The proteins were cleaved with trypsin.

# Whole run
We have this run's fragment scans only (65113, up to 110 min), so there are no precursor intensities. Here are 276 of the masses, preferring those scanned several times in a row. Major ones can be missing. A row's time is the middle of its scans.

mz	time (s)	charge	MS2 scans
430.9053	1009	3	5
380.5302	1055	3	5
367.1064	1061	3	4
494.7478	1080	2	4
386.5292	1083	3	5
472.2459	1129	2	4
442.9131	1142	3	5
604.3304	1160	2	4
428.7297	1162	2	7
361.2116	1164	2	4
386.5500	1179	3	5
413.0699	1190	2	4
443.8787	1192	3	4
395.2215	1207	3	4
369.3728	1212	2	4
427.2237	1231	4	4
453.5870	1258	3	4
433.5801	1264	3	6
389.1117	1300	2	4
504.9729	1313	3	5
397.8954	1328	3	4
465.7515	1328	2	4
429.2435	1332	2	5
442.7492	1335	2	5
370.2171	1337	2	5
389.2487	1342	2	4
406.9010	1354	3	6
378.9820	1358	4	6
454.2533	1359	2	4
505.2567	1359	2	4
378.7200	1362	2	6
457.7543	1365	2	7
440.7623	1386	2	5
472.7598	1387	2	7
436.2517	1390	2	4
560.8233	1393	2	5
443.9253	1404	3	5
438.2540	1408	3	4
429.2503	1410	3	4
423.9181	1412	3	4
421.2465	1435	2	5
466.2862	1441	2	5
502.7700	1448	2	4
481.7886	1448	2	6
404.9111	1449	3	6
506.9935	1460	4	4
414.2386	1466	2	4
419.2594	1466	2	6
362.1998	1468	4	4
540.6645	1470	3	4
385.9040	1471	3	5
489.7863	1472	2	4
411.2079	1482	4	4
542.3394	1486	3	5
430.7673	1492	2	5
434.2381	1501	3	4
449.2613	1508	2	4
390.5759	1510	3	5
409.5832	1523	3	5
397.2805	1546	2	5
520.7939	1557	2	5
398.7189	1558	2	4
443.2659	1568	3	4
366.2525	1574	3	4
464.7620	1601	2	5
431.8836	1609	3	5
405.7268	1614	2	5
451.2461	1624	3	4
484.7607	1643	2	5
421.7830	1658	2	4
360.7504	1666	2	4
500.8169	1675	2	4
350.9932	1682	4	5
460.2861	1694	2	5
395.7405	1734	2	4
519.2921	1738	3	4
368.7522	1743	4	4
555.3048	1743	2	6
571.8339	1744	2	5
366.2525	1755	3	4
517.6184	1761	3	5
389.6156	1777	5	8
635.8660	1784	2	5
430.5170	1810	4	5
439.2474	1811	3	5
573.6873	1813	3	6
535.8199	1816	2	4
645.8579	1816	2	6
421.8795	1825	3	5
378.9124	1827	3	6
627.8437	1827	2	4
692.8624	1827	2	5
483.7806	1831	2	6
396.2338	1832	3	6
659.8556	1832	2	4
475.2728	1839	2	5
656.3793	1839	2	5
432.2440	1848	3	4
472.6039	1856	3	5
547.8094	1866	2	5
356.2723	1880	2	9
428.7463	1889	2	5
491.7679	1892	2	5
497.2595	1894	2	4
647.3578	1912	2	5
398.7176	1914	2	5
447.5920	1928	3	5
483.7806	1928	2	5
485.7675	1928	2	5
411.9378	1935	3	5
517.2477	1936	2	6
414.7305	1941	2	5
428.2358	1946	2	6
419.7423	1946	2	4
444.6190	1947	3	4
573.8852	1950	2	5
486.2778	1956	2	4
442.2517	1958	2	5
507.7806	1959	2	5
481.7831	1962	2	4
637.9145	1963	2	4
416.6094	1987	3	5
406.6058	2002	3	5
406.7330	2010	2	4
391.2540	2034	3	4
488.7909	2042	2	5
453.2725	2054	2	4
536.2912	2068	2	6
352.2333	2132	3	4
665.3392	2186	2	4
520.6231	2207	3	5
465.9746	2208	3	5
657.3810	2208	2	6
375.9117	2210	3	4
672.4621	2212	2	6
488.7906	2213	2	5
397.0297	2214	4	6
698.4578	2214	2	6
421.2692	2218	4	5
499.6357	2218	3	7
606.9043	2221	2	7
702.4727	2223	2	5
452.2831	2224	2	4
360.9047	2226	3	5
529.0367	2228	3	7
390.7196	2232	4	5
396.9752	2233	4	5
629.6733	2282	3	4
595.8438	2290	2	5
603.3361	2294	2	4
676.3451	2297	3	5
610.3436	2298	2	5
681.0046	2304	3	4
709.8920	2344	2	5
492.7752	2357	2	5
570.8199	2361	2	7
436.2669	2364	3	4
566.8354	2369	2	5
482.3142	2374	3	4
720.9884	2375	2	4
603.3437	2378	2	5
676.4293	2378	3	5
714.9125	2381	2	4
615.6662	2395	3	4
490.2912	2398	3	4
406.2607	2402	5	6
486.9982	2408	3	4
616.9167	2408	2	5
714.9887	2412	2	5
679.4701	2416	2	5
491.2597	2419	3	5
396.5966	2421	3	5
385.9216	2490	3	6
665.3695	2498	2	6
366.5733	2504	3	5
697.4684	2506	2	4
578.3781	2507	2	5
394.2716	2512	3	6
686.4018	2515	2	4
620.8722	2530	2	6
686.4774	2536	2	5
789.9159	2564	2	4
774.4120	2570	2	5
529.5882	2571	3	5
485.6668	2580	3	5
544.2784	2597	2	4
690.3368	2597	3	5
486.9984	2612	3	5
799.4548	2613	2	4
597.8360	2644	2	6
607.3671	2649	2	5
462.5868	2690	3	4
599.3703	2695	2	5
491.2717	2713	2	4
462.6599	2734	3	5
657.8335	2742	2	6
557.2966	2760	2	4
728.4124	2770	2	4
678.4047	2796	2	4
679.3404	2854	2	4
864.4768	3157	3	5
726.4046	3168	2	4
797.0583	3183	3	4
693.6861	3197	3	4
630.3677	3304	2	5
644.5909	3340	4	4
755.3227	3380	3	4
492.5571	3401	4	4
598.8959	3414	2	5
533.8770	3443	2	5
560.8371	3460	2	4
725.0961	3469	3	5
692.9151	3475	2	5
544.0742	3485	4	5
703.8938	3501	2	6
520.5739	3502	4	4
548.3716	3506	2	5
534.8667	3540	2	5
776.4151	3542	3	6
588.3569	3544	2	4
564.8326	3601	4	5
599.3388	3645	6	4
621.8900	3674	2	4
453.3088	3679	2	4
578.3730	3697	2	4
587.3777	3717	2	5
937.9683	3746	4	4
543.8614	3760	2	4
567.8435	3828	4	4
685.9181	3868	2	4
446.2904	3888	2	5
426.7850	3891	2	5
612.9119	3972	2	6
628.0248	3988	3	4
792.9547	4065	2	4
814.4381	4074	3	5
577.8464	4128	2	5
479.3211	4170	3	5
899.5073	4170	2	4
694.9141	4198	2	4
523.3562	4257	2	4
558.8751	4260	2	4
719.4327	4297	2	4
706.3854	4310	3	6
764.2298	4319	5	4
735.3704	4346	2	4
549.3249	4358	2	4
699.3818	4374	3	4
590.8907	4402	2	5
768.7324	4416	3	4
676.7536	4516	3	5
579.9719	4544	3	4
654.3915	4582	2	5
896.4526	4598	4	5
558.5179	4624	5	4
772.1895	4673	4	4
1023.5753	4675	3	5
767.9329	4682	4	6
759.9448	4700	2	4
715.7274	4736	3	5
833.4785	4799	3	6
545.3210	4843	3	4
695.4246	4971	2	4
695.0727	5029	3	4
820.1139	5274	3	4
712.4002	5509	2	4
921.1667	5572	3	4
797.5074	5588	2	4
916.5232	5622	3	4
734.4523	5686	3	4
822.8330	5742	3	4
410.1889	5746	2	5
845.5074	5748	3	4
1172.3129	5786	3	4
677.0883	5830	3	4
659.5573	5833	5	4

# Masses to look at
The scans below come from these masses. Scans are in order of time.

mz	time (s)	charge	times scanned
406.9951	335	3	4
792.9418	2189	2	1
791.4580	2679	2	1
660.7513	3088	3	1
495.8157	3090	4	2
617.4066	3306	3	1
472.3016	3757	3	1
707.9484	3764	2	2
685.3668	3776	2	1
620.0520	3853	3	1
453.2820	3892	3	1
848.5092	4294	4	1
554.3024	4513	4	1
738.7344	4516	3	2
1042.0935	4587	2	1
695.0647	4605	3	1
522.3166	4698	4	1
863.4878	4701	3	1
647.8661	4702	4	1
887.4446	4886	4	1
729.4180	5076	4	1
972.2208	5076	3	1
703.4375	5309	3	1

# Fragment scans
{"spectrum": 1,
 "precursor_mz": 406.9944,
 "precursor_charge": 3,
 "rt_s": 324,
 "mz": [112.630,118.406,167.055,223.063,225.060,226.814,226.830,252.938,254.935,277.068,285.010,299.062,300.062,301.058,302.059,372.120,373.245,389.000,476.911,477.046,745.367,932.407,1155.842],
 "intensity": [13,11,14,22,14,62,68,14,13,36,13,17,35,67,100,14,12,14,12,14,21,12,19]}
Fragment matches: nothing assigned
ID: none found

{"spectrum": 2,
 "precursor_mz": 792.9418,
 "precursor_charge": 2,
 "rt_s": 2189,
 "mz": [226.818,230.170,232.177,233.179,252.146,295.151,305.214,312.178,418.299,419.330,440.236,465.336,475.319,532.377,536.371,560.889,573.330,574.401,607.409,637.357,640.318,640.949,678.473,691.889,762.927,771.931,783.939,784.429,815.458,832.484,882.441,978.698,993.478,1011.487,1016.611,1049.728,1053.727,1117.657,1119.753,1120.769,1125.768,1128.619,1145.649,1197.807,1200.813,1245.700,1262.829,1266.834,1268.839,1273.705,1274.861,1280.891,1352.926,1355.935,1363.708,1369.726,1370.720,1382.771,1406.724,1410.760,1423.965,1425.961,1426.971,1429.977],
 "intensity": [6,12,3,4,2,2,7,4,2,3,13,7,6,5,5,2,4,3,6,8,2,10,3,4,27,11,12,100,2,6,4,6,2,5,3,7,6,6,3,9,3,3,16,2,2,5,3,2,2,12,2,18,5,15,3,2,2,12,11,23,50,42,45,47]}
Fragment matches: {"312.178": "y(2)", "440.236": "y(3)", "640.318": "y(5)", "882.441": "y(7)", "1011.487": "y(8)", "418.299": "b(1)", "574.401": "b(2)", "832.484": "b(4)", "1016.611": "b(6)", "1145.649": "b(7)", "573.330": "b(7)^2", "1273.705": "b(8)", "637.357": "b(8)^2", "1410.760": "b(9)", "295.151": "y(2)-17", "993.478": "y(8)-18", "815.458": "b(4)-17", "1128.619": "b(7)-17", "1117.657": "a(7)", "1382.771": "a(9)", "783.939": "precursor-18^2", "784.429": "precursor-17^2", "305.214": "cleaved tag"}
ID: (tmtpro)-LREEIAEQHR
Match probability: 0.99
Also possible: n/a

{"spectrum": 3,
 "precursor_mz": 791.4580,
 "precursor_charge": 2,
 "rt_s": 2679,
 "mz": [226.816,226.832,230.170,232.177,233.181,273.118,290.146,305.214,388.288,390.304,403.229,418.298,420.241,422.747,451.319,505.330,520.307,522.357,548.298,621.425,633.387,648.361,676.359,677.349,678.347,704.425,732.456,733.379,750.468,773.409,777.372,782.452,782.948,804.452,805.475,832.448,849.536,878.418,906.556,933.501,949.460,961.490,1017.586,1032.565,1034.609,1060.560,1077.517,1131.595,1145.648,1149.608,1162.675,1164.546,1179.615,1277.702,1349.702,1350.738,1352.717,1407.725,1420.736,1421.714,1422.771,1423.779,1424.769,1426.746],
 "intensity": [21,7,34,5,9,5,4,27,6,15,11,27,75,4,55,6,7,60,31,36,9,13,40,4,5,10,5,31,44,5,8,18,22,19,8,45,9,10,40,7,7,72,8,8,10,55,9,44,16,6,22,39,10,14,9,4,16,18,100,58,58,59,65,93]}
Fragment matches: {"451.319": "y(1)", "522.357": "y(2)", "621.425": "y(3)", "750.468": "y(4)", "849.536": "y(5)", "906.556": "y(6)", "1034.609": "y(7)", "1162.675": "y(8)", "420.241": "b(1)", "548.298": "b(2)", "676.359": "b(3)", "733.379": "b(4)", "832.448": "b(5)", "961.490": "b(6)", "1060.560": "b(7)", "1131.595": "b(8)", "505.330": "y(2)-17", "732.456": "y(4)-18", "1017.586": "y(7)-17", "1145.648": "y(8)-17", "520.307": "a(2)", "648.361": "a(3)", "804.452": "a(5)", "933.501": "a(6)", "1032.565": "a(7)", "782.452": "precursor-18^2", "782.948": "precursor-17^2", "305.214": "cleaved tag"}
ID: (tmtpro)-DQQGVEVAK(tmtpro)
Match probability: 0.99
Also possible: n/a

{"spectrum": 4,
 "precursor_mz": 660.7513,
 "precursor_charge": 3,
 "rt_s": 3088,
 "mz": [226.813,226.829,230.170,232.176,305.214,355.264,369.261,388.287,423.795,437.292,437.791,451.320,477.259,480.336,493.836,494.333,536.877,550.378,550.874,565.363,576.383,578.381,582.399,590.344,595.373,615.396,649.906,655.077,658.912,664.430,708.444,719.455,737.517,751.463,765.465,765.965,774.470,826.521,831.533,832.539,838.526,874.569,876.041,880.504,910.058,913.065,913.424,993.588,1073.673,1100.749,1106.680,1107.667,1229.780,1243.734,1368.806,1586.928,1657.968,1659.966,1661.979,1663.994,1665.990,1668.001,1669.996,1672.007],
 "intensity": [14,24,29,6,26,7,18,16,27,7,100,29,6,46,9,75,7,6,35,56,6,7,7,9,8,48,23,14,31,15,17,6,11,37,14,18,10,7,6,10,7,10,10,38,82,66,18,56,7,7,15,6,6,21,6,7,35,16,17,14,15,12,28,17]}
Fragment matches: {"451.320": "y(1)", "565.363": "y(2)", "664.430": "y(3)", "751.463": "y(4)", "880.504": "y(5)", "993.588": "y(6)", "1106.680": "y(7)", "1243.734": "y(8)", "737.517": "b(1)", "369.261": "b(1)^2", "874.569": "b(2)", "437.791": "b(2)^2", "494.333": "b(3)^2", "1100.749": "b(4)", "550.874": "b(4)^2", "1229.780": "b(5)", "615.396": "b(5)^2", "658.912": "b(6)^2", "708.444": "b(7)^2", "765.465": "b(8)^2", "649.906": "b(6)-18^2", "655.077": "precursor-17^3", "305.214": "cleaved tag", "765.965": "b(8)^2 iso1"}
ID: (tmtpro)-K(tmtpro)HILESVNK(tmtpro)
Match probability: 0.99
Also possible: n/a

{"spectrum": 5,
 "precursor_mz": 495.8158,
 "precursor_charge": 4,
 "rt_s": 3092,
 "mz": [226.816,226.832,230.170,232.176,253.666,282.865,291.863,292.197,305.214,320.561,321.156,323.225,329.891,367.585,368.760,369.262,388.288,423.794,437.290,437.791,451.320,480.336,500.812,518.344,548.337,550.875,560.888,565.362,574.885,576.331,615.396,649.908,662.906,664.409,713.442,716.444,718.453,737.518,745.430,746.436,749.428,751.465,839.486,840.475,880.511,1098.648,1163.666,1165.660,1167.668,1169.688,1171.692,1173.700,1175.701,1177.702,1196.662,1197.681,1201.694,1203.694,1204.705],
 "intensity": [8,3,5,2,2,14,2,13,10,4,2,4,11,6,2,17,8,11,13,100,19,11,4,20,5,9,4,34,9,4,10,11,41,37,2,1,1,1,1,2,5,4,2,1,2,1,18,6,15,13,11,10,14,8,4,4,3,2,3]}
Same neutral mass as scan 4, at another charge and at about the same time. Shared peaks include scan 4's b(1)^2, b(2)^2, b(4)^2, b(5)^2, y(1), y(2), y(4) and y(5).
Fragment matches: {"451.320": "y(1)", "565.362": "y(2)", "751.465": "y(4)", "880.511": "y(5)", "737.518": "b(1)", "369.262": "b(1)^2", "437.791": "b(2)^2", "292.197": "b(2)^3", "329.891": "b(3)^3", "550.875": "b(4)^2", "367.585": "b(4)^3", "615.396": "b(5)^2", "548.337": "y(2)-17", "649.908": "b(6)-18^2", "305.214": "cleaved tag"}
ID: (tmtpro)-K(tmtpro)HILESVNK(tmtpro)
Match probability: 0.99
Also possible: n/a

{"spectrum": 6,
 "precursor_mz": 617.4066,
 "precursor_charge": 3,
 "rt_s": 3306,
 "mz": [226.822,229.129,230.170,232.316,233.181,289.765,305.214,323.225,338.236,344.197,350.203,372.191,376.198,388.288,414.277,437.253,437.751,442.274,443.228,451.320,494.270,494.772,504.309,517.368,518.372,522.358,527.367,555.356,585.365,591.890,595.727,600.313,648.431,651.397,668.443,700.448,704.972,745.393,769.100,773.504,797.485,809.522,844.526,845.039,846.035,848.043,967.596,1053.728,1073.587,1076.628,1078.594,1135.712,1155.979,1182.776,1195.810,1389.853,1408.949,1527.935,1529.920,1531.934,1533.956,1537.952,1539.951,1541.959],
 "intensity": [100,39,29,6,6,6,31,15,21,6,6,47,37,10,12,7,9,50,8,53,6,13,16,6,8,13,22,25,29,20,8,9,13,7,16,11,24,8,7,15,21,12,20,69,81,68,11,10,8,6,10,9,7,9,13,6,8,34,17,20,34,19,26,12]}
Fragment matches: {"451.320": "y(1)", "1053.728": "y(4)", "527.367": "y(4)^2", "1182.776": "y(5)", "591.890": "y(5)^2", "648.431": "y(6)^2", "1408.949": "y(7)", "704.972": "y(7)^2", "442.274": "b(1)", "555.356": "b(2)", "668.443": "b(3)", "797.485": "b(4)", "967.596": "b(6)", "700.448": "b(7)^2", "414.277": "a(1)", "305.214": "cleaved tag"}
ID: (tmtpro)-HILEGLK(tmtpro)K(tmtpro)
Match probability: 0.95
Also possible: (tmtpro)-HLIEGIK(tmtpro)K(tmtpro) (confidence 0.05)
I/L variants: identical fragment masses.

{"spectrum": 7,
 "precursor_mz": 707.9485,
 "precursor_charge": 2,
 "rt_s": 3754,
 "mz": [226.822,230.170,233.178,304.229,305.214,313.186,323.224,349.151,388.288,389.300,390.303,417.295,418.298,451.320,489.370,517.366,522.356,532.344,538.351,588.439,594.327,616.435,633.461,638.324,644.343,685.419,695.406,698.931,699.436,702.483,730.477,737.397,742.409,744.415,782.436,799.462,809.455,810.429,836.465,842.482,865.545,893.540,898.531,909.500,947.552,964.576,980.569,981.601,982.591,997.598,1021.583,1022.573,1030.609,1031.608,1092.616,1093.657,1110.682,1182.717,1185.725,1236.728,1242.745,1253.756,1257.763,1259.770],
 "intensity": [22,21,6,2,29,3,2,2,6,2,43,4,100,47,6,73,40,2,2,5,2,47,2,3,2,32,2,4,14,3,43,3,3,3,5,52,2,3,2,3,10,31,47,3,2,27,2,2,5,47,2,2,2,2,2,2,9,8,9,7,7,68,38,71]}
Fragment matches: {"451.320": "y(1)", "522.356": "y(2)", "685.419": "y(3)", "799.462": "y(4)", "898.531": "y(5)", "997.598": "y(6)", "418.298": "b(1)", "517.366": "b(2)", "616.435": "b(3)", "730.477": "b(4)", "893.540": "b(5)", "964.576": "b(6)", "782.436": "y(4)-17", "980.569": "y(6)-17", "947.552": "b(6)-17", "390.303": "a(1)", "489.370": "a(2)", "588.439": "a(3)", "702.483": "a(4)", "865.545": "a(5)", "699.436": "precursor-17^2", "313.186": "internal VVN", "349.151": "internal NYA", "305.214": "cleaved tag"}
ID: (tmtpro)-IVVNYAK(tmtpro)
Match probability: 0.99
Also possible: n/a

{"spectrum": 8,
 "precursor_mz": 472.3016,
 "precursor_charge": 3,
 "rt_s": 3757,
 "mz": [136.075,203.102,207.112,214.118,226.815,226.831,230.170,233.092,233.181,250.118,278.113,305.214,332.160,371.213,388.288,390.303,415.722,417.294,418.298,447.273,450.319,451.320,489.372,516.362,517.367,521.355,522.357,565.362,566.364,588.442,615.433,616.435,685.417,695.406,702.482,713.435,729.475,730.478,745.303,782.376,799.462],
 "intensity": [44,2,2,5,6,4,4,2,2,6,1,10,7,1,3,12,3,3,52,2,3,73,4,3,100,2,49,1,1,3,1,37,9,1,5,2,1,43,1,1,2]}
Same neutral mass as scan 7, in a different charge state and at about the same time. Shared peaks include that scan's b(1), b(2), b(3), b(4), y(1), y(2), y(3) and y(4).
Fragment matches: {"451.320": "y(1)", "522.357": "y(2)", "685.417": "y(3)", "799.462": "y(4)", "418.298": "b(1)", "517.367": "b(2)", "616.435": "b(3)", "730.478": "b(4)", "390.303": "a(1)", "489.372": "a(2)", "588.442": "a(3)", "702.482": "a(4)", "214.118": "internal VN", "250.118": "internal NY-28", "278.113": "internal NY", "136.075": "Imm-Y", "305.214": "cleaved tag"}
ID: (tmtpro)-IVVNYAK(tmtpro)
Match probability: 0.99
Also possible: n/a

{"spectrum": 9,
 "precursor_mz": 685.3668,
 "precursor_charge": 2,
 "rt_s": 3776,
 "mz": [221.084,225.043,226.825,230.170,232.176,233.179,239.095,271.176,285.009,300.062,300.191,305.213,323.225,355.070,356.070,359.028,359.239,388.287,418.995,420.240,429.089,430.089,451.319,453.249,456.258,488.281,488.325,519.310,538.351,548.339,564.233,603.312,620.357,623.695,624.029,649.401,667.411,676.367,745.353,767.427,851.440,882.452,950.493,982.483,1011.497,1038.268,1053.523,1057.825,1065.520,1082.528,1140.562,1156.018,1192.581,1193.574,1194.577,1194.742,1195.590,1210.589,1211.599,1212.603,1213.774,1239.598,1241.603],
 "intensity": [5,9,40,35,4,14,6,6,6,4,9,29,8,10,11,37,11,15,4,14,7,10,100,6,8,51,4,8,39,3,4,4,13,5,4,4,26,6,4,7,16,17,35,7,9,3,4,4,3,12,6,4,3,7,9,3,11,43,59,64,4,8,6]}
Fragment matches: {"359.239": "y(3)", "488.281": "y(4)", "603.312": "y(5)", "950.493": "y(8)", "420.240": "b(1)", "519.310": "b(2)", "620.357": "b(3)", "767.427": "b(4)", "882.452": "b(5)", "1011.497": "b(6)", "1082.528": "b(7)", "271.176": "y(2)-17", "676.367": "precursor-18^2", "305.213": "cleaved tag"}
ID: (tmtpro)-DVTFDEALR
Match probability: 0.99
Also possible: n/a

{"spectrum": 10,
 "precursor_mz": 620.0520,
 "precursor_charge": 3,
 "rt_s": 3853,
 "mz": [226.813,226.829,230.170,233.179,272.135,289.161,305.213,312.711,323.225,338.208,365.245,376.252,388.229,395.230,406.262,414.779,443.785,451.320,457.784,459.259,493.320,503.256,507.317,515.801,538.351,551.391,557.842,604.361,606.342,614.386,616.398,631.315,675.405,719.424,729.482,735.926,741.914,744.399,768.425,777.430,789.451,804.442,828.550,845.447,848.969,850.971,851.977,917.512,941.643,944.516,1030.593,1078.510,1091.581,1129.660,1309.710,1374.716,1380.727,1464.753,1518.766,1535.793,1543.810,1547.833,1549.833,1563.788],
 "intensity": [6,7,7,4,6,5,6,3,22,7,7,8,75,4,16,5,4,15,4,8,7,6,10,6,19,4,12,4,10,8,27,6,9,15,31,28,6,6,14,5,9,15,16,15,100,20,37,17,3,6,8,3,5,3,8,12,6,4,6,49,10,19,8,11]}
Fragment matches: {"451.320": "y(1)", "538.351": "y(2)", "675.405": "y(3)", "338.208": "y(3)^2", "789.451": "y(5)", "395.230": "y(5)^2", "917.512": "y(7)", "459.259": "y(7)^2", "1030.593": "y(8)", "515.801": "y(8)^2", "1129.660": "y(9)", "406.262": "b(1)", "616.398": "b(3)", "729.482": "b(4)", "828.550": "b(5)", "941.643": "b(6)", "305.213": "cleaved tag"}
ID: (tmtpro)-TPIIVIGAGGHSK(tmtpro)
Match probability: 0.99
Also possible: n/a

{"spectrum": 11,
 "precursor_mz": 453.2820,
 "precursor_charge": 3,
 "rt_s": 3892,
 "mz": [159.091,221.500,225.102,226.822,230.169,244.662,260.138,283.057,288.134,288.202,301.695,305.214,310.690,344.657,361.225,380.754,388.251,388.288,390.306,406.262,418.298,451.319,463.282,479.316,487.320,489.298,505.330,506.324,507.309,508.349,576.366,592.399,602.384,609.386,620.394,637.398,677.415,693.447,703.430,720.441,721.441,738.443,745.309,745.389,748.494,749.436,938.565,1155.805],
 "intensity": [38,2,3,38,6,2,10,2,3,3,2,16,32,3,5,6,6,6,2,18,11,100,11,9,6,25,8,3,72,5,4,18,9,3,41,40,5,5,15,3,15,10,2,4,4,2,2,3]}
Fragment matches: {"451.319": "y(1)", "609.386": "y(3)", "418.298": "b(1)", "505.330": "b(2)", "602.384": "b(3)", "738.443": "y(4)-18", "487.320": "b(2)-18", "390.306": "a(1)", "305.214": "cleaved tag"}
ID: (tmtpro)-ISPFTGK(tmtpro)
Match probability: 0.98
Also possible: n/a

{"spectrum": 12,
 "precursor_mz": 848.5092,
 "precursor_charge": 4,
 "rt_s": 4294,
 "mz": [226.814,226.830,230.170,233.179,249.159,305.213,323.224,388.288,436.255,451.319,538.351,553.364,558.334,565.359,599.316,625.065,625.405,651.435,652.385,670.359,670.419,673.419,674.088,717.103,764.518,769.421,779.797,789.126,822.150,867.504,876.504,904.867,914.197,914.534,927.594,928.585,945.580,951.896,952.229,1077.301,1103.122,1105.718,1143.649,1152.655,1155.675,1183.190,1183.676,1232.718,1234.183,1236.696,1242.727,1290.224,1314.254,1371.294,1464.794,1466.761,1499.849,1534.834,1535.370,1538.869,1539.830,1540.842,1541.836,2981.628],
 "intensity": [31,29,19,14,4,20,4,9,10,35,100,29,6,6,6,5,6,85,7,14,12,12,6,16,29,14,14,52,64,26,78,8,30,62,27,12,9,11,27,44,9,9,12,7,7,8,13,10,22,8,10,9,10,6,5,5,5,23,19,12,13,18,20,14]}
Fragment matches: {"451.319": "y(1)", "538.351": "y(2)", "651.435": "y(3)", "764.518": "y(4)", "1242.727": "y(8)", "1143.649": "y(14)^2", "673.419": "b(4)", "1105.718": "b(5)", "553.364": "b(5)^2", "670.419": "b(7)^2", "625.065": "b(9)^3", "674.088": "b(10)^3", "717.103": "b(11)^3", "1183.190": "b(13)^2", "789.126": "b(13)^3", "1232.718": "b(14)^2", "822.150": "b(14)^3", "1314.254": "b(15)^2", "876.504": "b(15)^3", "914.197": "b(16)^3", "951.896": "b(17)^3", "928.585": "b(9)-17^2", "305.213": "cleaved tag", "625.405": "b(9)^3 iso1", "914.534": "b(16)^3 iso1", "952.229": "b(17)^3 iso1"}
ID: (tmtpro)-PGTIK(tmtpro)PHTK(tmtpro)FESEVYILSK(tmtpro)
Match probability: 0.99
Also possible: n/a

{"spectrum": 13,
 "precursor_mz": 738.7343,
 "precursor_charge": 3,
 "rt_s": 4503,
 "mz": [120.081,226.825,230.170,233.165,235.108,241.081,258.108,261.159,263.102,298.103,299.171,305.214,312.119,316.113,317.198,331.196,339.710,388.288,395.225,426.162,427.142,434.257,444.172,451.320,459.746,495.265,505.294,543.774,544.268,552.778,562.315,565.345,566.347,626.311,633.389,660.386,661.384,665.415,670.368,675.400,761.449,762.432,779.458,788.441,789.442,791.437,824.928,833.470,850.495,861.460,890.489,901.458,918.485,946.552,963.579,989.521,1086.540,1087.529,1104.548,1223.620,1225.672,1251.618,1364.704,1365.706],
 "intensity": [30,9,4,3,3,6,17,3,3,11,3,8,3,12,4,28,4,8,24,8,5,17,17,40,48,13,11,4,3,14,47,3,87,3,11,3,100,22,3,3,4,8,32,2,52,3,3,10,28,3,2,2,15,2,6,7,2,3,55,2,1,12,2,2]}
Fragment matches: {"451.320": "y(1)", "566.347": "y(2)", "665.415": "y(3)", "779.458": "y(4)", "850.495": "y(5)", "963.579": "y(6)", "1225.672": "y(8)", "434.257": "b(1)", "505.294": "b(2)", "562.315": "b(3)", "661.384": "b(4)", "789.442": "b(5)", "918.485": "b(6)", "989.521": "b(7)", "1104.548": "b(8)", "1251.618": "b(9)", "1364.704": "b(10)", "761.449": "y(4)-18", "762.432": "y(4)-17", "833.470": "y(5)-17", "946.552": "y(6)-17", "901.458": "b(6)-17", "1086.540": "b(8)-18", "1087.529": "b(8)-17", "633.389": "a(4)", "890.489": "a(6)", "1223.620": "a(9)", "233.165": "internal FL-28", "235.108": "internal DF-28", "258.108": "internal QE", "261.159": "internal FL", "263.102": "internal DF", "298.103": "internal EAD-18", "299.171": "internal LAN", "316.113": "internal EAD", "444.172": "internal QEAD", "120.081": "Imm-F", "305.214": "cleaved tag", "1365.706": "b(10) iso1"}
ID: (tmtpro)-EAGVQEADFLANVDK(tmtpro)
Match probability: 0.99
Also possible: n/a

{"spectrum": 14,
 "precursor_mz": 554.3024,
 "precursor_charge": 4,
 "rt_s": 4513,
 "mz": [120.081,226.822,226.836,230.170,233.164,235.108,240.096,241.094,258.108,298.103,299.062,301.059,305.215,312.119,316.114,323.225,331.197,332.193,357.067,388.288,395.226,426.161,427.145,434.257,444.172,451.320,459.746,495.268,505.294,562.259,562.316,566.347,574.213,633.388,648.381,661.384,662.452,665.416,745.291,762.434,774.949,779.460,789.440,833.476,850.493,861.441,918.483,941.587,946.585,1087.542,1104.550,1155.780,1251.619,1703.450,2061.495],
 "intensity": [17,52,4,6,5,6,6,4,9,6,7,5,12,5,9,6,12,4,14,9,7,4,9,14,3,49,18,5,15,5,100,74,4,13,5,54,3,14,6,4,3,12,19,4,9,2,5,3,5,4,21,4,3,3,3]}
The same neutral mass as scan 13, in a different charge state and at about the same time. Shared peaks include that scan's b(6), b(8), b(9), y(1), y(2), y(3), y(4) and y(5).
Fragment matches: {"451.320": "y(1)", "566.347": "y(2)", "665.416": "y(3)", "779.460": "y(4)", "850.493": "y(5)", "434.257": "b(1)", "505.294": "b(2)", "562.316": "b(3)", "661.384": "b(4)", "789.440": "b(5)", "918.483": "b(6)", "1104.550": "b(8)", "1251.619": "b(9)", "762.434": "y(4)-17", "833.476": "y(5)-17", "633.388": "a(4)", "240.096": "internal QE-18", "258.108": "internal QE", "298.103": "internal EAD-18", "316.114": "internal EAD", "444.172": "internal QEAD", "120.081": "Imm-F", "305.215": "cleaved tag"}
ID: (tmtpro)-EAGVQEADFLANVDK(tmtpro)
Match probability: 0.99
Also possible: n/a

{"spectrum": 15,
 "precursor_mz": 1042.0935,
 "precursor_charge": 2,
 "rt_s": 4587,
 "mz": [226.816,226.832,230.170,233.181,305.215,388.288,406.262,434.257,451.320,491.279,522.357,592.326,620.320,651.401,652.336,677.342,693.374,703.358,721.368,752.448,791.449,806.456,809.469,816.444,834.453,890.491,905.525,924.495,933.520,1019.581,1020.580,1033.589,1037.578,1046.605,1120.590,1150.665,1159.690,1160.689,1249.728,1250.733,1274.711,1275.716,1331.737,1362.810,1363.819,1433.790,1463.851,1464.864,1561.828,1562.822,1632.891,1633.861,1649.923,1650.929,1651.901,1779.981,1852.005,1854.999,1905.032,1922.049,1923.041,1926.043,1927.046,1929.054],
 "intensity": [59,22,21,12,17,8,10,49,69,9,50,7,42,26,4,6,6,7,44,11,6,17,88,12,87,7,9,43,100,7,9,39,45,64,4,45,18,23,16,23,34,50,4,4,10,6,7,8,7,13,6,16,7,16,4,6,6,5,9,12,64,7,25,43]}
Fragment matches: {"451.320": "y(1)", "522.357": "y(2)", "651.401": "y(3)", "752.448": "y(4)", "809.469": "y(5)", "924.495": "y(6)", "1037.578": "y(7)", "1150.665": "y(8)", "1249.728": "y(9)", "1362.810": "y(10)", "1463.851": "y(11)", "1649.923": "y(13)", "434.257": "b(1)", "491.279": "b(2)", "620.320": "b(3)", "721.368": "b(4)", "834.453": "b(5)", "933.520": "b(6)", "1046.605": "b(7)", "1159.690": "b(8)", "1274.711": "b(9)", "1331.737": "b(10)", "1561.828": "b(12)", "703.358": "b(4)-18", "816.444": "b(5)-18", "406.262": "a(1)", "592.326": "a(3)", "693.374": "a(4)", "806.456": "a(5)", "905.525": "a(6)", "305.215": "cleaved tag", "1160.689": "b(8) iso1", "1250.733": "y(9) iso1", "1275.716": "b(9) iso1", "1464.864": "y(11) iso1"}
ID: (tmtpro)-EGETLVLLDGTEAK(tmtpro)
Match probability: 0.99
Also possible: n/a

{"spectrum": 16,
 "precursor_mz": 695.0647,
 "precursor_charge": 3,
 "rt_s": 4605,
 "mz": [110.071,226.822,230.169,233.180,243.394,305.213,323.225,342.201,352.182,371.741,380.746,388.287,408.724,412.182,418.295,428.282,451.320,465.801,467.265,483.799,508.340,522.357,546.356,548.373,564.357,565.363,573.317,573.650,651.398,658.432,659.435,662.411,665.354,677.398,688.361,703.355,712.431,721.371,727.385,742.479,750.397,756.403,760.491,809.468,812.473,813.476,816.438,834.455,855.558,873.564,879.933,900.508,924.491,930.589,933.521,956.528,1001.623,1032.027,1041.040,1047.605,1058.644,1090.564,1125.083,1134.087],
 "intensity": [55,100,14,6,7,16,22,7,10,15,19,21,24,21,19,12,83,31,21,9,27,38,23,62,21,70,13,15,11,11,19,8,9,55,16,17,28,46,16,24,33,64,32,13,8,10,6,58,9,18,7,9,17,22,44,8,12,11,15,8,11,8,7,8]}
The same neutral mass as scan 15, in a different charge state and at about the same time. The peaks in common include scan 15's b(4), b(5), b(6), y(1), y(2), y(3), y(5) and y(6).
Fragment matches: {"451.320": "y(1)", "522.357": "y(2)", "651.398": "y(3)", "809.468": "y(5)", "924.491": "y(6)", "721.371": "b(4)", "834.455": "b(5)", "933.521": "b(6)", "703.355": "b(4)-18", "816.438": "b(5)-18", "342.201": "internal LLD", "305.213": "cleaved tag"}
ID: (tmtpro)-EGETLVLLDGTEAK(tmtpro)
Match probability: 0.99
Also possible: n/a

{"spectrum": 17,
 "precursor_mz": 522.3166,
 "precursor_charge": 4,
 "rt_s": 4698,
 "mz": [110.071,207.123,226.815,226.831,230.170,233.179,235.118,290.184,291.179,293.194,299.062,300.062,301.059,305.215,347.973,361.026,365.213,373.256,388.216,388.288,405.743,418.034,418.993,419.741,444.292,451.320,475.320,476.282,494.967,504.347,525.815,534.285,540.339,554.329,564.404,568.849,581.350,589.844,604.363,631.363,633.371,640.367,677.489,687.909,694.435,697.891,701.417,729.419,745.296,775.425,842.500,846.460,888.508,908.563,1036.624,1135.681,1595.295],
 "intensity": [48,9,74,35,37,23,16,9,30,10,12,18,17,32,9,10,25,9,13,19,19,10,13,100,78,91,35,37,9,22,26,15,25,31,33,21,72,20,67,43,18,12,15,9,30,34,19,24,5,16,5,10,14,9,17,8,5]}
Fragment matches: {"373.256": "y(3)", "444.292": "y(4)", "581.350": "y(5)", "291.179": "y(5)^2", "694.435": "y(6)", "908.563": "y(8)", "1036.624": "y(10)", "1135.681": "y(11)", "494.967": "y(14)^3", "475.320": "b(2)", "604.363": "b(3)", "701.417": "b(4)", "419.741": "b(5)^2", "476.282": "b(6)^2", "525.815": "b(7)^2", "554.329": "b(8)^2", "589.844": "b(9)^2", "640.367": "b(10)^2", "631.363": "b(10)-18^2", "687.909": "b(11)-18^2", "207.123": "internal PH-28", "235.118": "internal PH", "110.071": "Imm-H", "305.215": "cleaved tag"}
ID: (tmtpro)-GIEPHLVGATILHAVVR
Match probability: 0.99
Also possible: n/a

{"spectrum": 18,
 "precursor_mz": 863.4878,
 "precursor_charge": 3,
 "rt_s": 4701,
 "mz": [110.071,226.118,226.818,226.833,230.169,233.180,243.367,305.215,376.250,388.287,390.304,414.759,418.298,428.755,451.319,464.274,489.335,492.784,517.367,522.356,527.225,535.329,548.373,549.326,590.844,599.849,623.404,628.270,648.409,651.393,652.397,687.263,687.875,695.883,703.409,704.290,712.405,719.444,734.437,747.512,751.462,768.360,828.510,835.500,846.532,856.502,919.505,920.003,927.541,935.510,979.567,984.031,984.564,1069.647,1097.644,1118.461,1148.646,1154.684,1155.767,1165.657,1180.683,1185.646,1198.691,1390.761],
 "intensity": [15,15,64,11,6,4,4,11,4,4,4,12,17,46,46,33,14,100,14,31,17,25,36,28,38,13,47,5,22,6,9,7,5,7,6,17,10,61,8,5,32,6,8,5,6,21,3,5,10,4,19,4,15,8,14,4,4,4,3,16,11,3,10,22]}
Fragment matches: {"451.319": "y(1)", "522.356": "y(2)", "623.404": "y(3)", "751.462": "y(4)", "979.567": "y(6)", "1165.657": "y(7)", "1390.761": "y(9)", "695.883": "y(9)^2", "935.510": "y(14)^2", "418.298": "b(1)", "517.367": "b(2)", "648.409": "b(3)", "719.444": "b(4)", "856.502": "b(5)", "428.755": "b(5)^2", "927.541": "b(6)", "464.274": "b(6)^2", "984.564": "b(7)", "492.784": "b(7)^2", "1097.644": "b(8)", "549.326": "b(8)^2", "1198.691": "b(9)", "599.849": "b(9)^2", "712.405": "b(11)^2", "919.505": "b(14)^2", "734.437": "y(4)-17", "846.532": "y(5)-18", "1180.683": "b(9)-18", "590.844": "b(9)-18^2", "390.304": "a(1)", "828.510": "a(5)", "1069.647": "a(8)", "226.118": "internal PQ", "527.225": "internal PQWD", "110.071": "Imm-H", "305.215": "cleaved tag", "920.003": "b(14)^2 iso1"}
ID: (tmtpro)-LVMAHAGITPQWDLQTAK(tmtpro)
Match probability: 0.99
Also possible: n/a

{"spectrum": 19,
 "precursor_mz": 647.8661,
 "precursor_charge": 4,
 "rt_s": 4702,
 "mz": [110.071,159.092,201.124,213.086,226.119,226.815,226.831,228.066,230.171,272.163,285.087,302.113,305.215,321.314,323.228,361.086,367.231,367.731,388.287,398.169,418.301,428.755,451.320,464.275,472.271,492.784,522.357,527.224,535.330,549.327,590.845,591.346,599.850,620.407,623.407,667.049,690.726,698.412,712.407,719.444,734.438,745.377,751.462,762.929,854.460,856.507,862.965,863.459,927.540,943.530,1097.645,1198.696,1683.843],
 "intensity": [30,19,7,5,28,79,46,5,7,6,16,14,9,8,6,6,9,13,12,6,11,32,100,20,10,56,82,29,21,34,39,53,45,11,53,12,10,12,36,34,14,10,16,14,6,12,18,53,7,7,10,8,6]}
The same neutral mass as scan 18, in a different charge state and at about the same time. Recurring here: scan 18's b(8)^2, b(9), b(9)^2, b(11)^2, y(1), y(2), y(3) and y(4).
Fragment matches: {"451.320": "y(1)", "522.357": "y(2)", "623.407": "y(3)", "751.462": "y(4)", "418.301": "b(1)", "719.444": "b(4)", "856.507": "b(5)", "428.755": "b(5)^2", "927.540": "b(6)", "464.275": "b(6)^2", "492.784": "b(7)^2", "1097.645": "b(8)", "549.327": "b(8)^2", "1198.696": "b(9)", "599.850": "b(9)^2", "712.407": "b(11)^2", "862.965": "b(13)^2", "734.438": "y(4)-17", "367.231": "y(4)-18^2", "590.845": "b(9)-18^2", "620.407": "a(3)", "226.119": "internal PQ", "272.163": "internal GIT", "302.113": "internal WD", "527.224": "internal PQWD", "110.071": "Imm-H", "159.092": "Imm-W", "305.215": "cleaved tag", "591.346": "b(9)-18^2 iso1"}
ID: (tmtpro)-LVMAHAGITPQWDLQTAK(tmtpro)
Match probability: 0.99
Also possible: n/a

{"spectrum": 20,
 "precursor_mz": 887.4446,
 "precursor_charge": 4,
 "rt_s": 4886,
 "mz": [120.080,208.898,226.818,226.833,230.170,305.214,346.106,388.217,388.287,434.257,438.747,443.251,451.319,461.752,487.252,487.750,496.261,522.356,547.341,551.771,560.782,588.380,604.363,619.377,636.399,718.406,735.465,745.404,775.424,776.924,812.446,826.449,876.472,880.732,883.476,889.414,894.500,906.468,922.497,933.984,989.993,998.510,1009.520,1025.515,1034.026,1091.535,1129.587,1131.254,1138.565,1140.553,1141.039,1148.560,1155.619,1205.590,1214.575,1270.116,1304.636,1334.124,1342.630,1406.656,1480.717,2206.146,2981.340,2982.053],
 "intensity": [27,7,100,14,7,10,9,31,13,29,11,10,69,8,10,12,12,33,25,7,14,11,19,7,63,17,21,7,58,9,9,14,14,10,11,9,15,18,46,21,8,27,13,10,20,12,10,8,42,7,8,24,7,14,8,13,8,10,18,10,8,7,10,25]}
Fragment matches: {"451.319": "y(1)", "522.356": "y(2)", "636.399": "y(3)", "735.465": "y(4)", "776.924": "y(10)^2", "812.446": "y(11)^2", "876.472": "y(12)^2", "933.984": "y(13)^2", "998.510": "y(14)^2", "1034.026": "y(15)^2", "1091.535": "y(16)^2", "1148.560": "y(17)^2", "434.257": "b(1)", "547.341": "b(2)", "604.363": "b(3)", "718.406": "b(4)", "775.424": "b(5)", "922.497": "b(6)", "1009.520": "b(7)", "1138.565": "b(8)", "1480.717": "b(11)", "1140.553": "b(18)^2", "1342.630": "b(21)^2", "1406.656": "b(22)^2", "619.377": "y(3)-17", "989.993": "y(14)-17^2", "1025.515": "y(15)-17^2", "1304.636": "y(20)-17^2", "1334.124": "b(21)-17^2", "894.500": "a(6)", "120.080": "Imm-F", "305.214": "cleaved tag"}
ID: (tmtpro)-EIGNGFSELNDAEDQAERFQEQVNAK(tmtpro)
Match probability: 0.99
Also possible: n/a

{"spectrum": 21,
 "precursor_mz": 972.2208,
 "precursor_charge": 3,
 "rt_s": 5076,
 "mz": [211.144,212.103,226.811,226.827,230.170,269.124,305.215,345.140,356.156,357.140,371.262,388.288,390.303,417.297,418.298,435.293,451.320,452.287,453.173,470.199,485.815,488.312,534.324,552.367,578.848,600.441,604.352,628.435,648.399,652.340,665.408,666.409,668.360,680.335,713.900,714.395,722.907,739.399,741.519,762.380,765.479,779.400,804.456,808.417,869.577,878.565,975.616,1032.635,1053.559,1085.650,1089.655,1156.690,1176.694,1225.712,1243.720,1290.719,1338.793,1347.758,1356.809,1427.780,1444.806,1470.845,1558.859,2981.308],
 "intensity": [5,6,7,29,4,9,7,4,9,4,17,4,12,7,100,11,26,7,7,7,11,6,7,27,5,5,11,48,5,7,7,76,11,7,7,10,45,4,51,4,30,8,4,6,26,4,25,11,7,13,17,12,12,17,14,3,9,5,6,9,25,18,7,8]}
Fragment matches: {"451.320": "y(1)", "552.367": "y(2)", "666.409": "y(3)", "765.479": "y(4)", "878.565": "y(5)", "975.616": "y(6)", "488.312": "y(6)^2", "1032.635": "y(7)", "1089.655": "y(8)", "1176.694": "y(9)", "1347.758": "y(11)", "1444.806": "y(12)", "722.907": "y(12)^2", "1558.859": "y(13)", "418.298": "b(1)", "628.435": "b(3)", "741.519": "b(4)", "869.577": "b(5)", "1085.650": "b(7)", "1156.690": "b(8)", "1243.720": "b(9)", "1356.809": "b(10)", "1470.845": "b(11)", "648.399": "y(3)-18", "1427.780": "y(12)-17", "713.900": "y(12)-18^2", "714.395": "y(12)-17^2", "1225.712": "b(9)-18", "1338.793": "b(10)-18", "390.303": "a(1)", "600.441": "a(3)", "211.144": "internal PL", "212.103": "internal NP", "269.124": "internal NPG", "345.140": "internal QTD", "356.156": "internal PGNS", "452.287": "internal PLLQ", "470.199": "internal PGNSGG", "668.360": "internal PLLQTD", "305.215": "cleaved tag"}
ID: (tmtpro)-IPLLQTDASINPGNSGGPLVNTK(tmtpro)
Match probability: 0.85
Also possible: (tmtpro)-IPLIQTDASINPGNSGGPLVNTK(tmtpro) (confidence 0.10)
I/L variants: identical fragment masses.

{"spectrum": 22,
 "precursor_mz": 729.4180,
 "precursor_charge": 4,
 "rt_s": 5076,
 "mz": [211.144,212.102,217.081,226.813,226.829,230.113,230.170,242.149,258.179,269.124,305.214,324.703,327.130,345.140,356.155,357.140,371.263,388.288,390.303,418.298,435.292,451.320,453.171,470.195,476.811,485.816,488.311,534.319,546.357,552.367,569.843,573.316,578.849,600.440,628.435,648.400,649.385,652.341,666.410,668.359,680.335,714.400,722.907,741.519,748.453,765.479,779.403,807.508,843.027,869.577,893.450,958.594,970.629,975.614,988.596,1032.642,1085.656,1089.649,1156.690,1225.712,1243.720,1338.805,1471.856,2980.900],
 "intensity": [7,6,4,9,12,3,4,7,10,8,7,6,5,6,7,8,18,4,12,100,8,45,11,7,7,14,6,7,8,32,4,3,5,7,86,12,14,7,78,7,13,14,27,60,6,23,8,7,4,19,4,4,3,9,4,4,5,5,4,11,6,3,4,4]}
The same neutral mass as scan 21, in a different charge state and at about the same time. Recurring here: scan 21's y(2), y(3), y(4), y(6), y(6)^2, y(7), y(8) and y(12)^2.
Fragment matches: {"451.320": "y(1)", "552.367": "y(2)", "666.410": "y(3)", "765.479": "y(4)", "975.614": "y(6)", "488.311": "y(6)^2", "1032.642": "y(7)", "1089.649": "y(8)", "722.907": "y(12)^2", "418.298": "b(1)", "628.435": "b(3)", "741.519": "b(4)", "869.577": "b(5)", "970.629": "b(6)", "1085.656": "b(7)", "1156.690": "b(8)", "1243.720": "b(9)", "648.400": "y(3)-18", "649.385": "y(3)-17", "324.703": "y(3)-18^2", "748.453": "y(4)-17", "958.594": "y(6)-17", "714.400": "y(12)-17^2", "1225.712": "b(9)-18", "1338.805": "b(10)-18", "390.303": "a(1)", "600.440": "a(3)", "211.144": "internal PL", "212.102": "internal NP", "217.081": "internal TD", "230.113": "internal QT", "242.149": "internal LQ", "269.124": "internal NPG", "327.130": "internal QTD-18", "345.140": "internal QTD", "356.155": "internal PGNS", "668.359": "internal PLLQTD", "305.214": "cleaved tag"}
ID: (tmtpro)-IPLLQTDASINPGNSGGPLVNTK(tmtpro)
Match probability: 0.85
Also possible: (tmtpro)-IPLIQTDASINPGNSGGPLVNTK(tmtpro) (confidence 0.10)
I/L variants: identical fragment masses.

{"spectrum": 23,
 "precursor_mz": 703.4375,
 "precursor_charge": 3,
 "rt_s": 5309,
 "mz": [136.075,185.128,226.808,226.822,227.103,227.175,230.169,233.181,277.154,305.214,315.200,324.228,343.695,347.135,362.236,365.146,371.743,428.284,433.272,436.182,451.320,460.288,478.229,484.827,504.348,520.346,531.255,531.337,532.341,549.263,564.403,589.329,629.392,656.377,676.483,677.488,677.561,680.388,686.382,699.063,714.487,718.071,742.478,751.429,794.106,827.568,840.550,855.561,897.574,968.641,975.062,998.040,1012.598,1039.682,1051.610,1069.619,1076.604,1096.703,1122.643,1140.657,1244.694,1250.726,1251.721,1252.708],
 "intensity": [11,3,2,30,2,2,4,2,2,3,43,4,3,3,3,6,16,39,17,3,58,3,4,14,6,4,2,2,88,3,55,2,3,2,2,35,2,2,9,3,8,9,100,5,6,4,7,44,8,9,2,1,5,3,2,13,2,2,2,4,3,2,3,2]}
Fragment matches: {"451.320": "y(1)", "564.403": "y(2)", "677.488": "y(3)", "840.550": "y(4)", "897.574": "y(5)", "1012.598": "y(6)", "1069.619": "y(7)", "1140.657": "y(8)", "362.236": "b(1)", "433.272": "b(2)", "532.341": "b(3)", "629.392": "b(4)", "742.478": "b(5)", "855.561": "b(6)", "968.641": "b(7)", "1039.682": "b(8)", "1096.703": "b(9)", "1251.721": "b(11)-17", "504.348": "a(3)", "714.487": "a(5)", "827.568": "a(6)", "185.128": "internal LA", "227.175": "internal II", "277.154": "internal YL", "324.228": "internal PII", "136.075": "Imm-Y", "305.214": "cleaved tag"}
ID: (tmtpro)-GAVPIILAGN(deam)GYLLK(tmtpro)
Match probability: 0.99
Also possible: n/a

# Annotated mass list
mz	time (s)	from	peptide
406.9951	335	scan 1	unassigned
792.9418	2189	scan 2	(tmtpro)-LREEIAEQHR
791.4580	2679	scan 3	(tmtpro)-DQQGVEVAK(tmtpro)
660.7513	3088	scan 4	(tmtpro)-K(tmtpro)HILESVNK(tmtpro)
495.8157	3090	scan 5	(tmtpro)-K(tmtpro)HILESVNK(tmtpro)
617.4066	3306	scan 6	(tmtpro)-HILEGLK(tmtpro)K(tmtpro)
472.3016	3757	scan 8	(tmtpro)-IVVNYAK(tmtpro)
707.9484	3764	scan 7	(tmtpro)-IVVNYAK(tmtpro)
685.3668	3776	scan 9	(tmtpro)-DVTFDEALR
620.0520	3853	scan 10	(tmtpro)-TPIIVIGAGGHSK(tmtpro)
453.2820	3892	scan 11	(tmtpro)-ISPFTGK(tmtpro)
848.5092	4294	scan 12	(tmtpro)-PGTIK(tmtpro)PHTK(tmtpro)FESEVYILSK(tmtpro)
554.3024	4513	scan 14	(tmtpro)-EAGVQEADFLANVDK(tmtpro)
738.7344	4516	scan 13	(tmtpro)-EAGVQEADFLANVDK(tmtpro)
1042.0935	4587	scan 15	(tmtpro)-EGETLVLLDGTEAK(tmtpro)
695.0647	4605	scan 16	(tmtpro)-EGETLVLLDGTEAK(tmtpro)
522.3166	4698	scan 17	(tmtpro)-GIEPHLVGATILHAVVR
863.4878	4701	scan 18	(tmtpro)-LVMAHAGITPQWDLQTAK(tmtpro)
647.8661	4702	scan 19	(tmtpro)-LVMAHAGITPQWDLQTAK(tmtpro)
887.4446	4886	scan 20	(tmtpro)-EIGNGFSELNDAEDQAERFQEQVNAK(tmtpro)
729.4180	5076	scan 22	(tmtpro)-IPLLQTDASINPGNSGGPLVNTK(tmtpro)
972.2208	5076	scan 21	(tmtpro)-IPLLQTDASINPGNSGGPLVNTK(tmtpro)
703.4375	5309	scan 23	(tmtpro)-GAVPIILAGN(deam)GYLLK(tmtpro)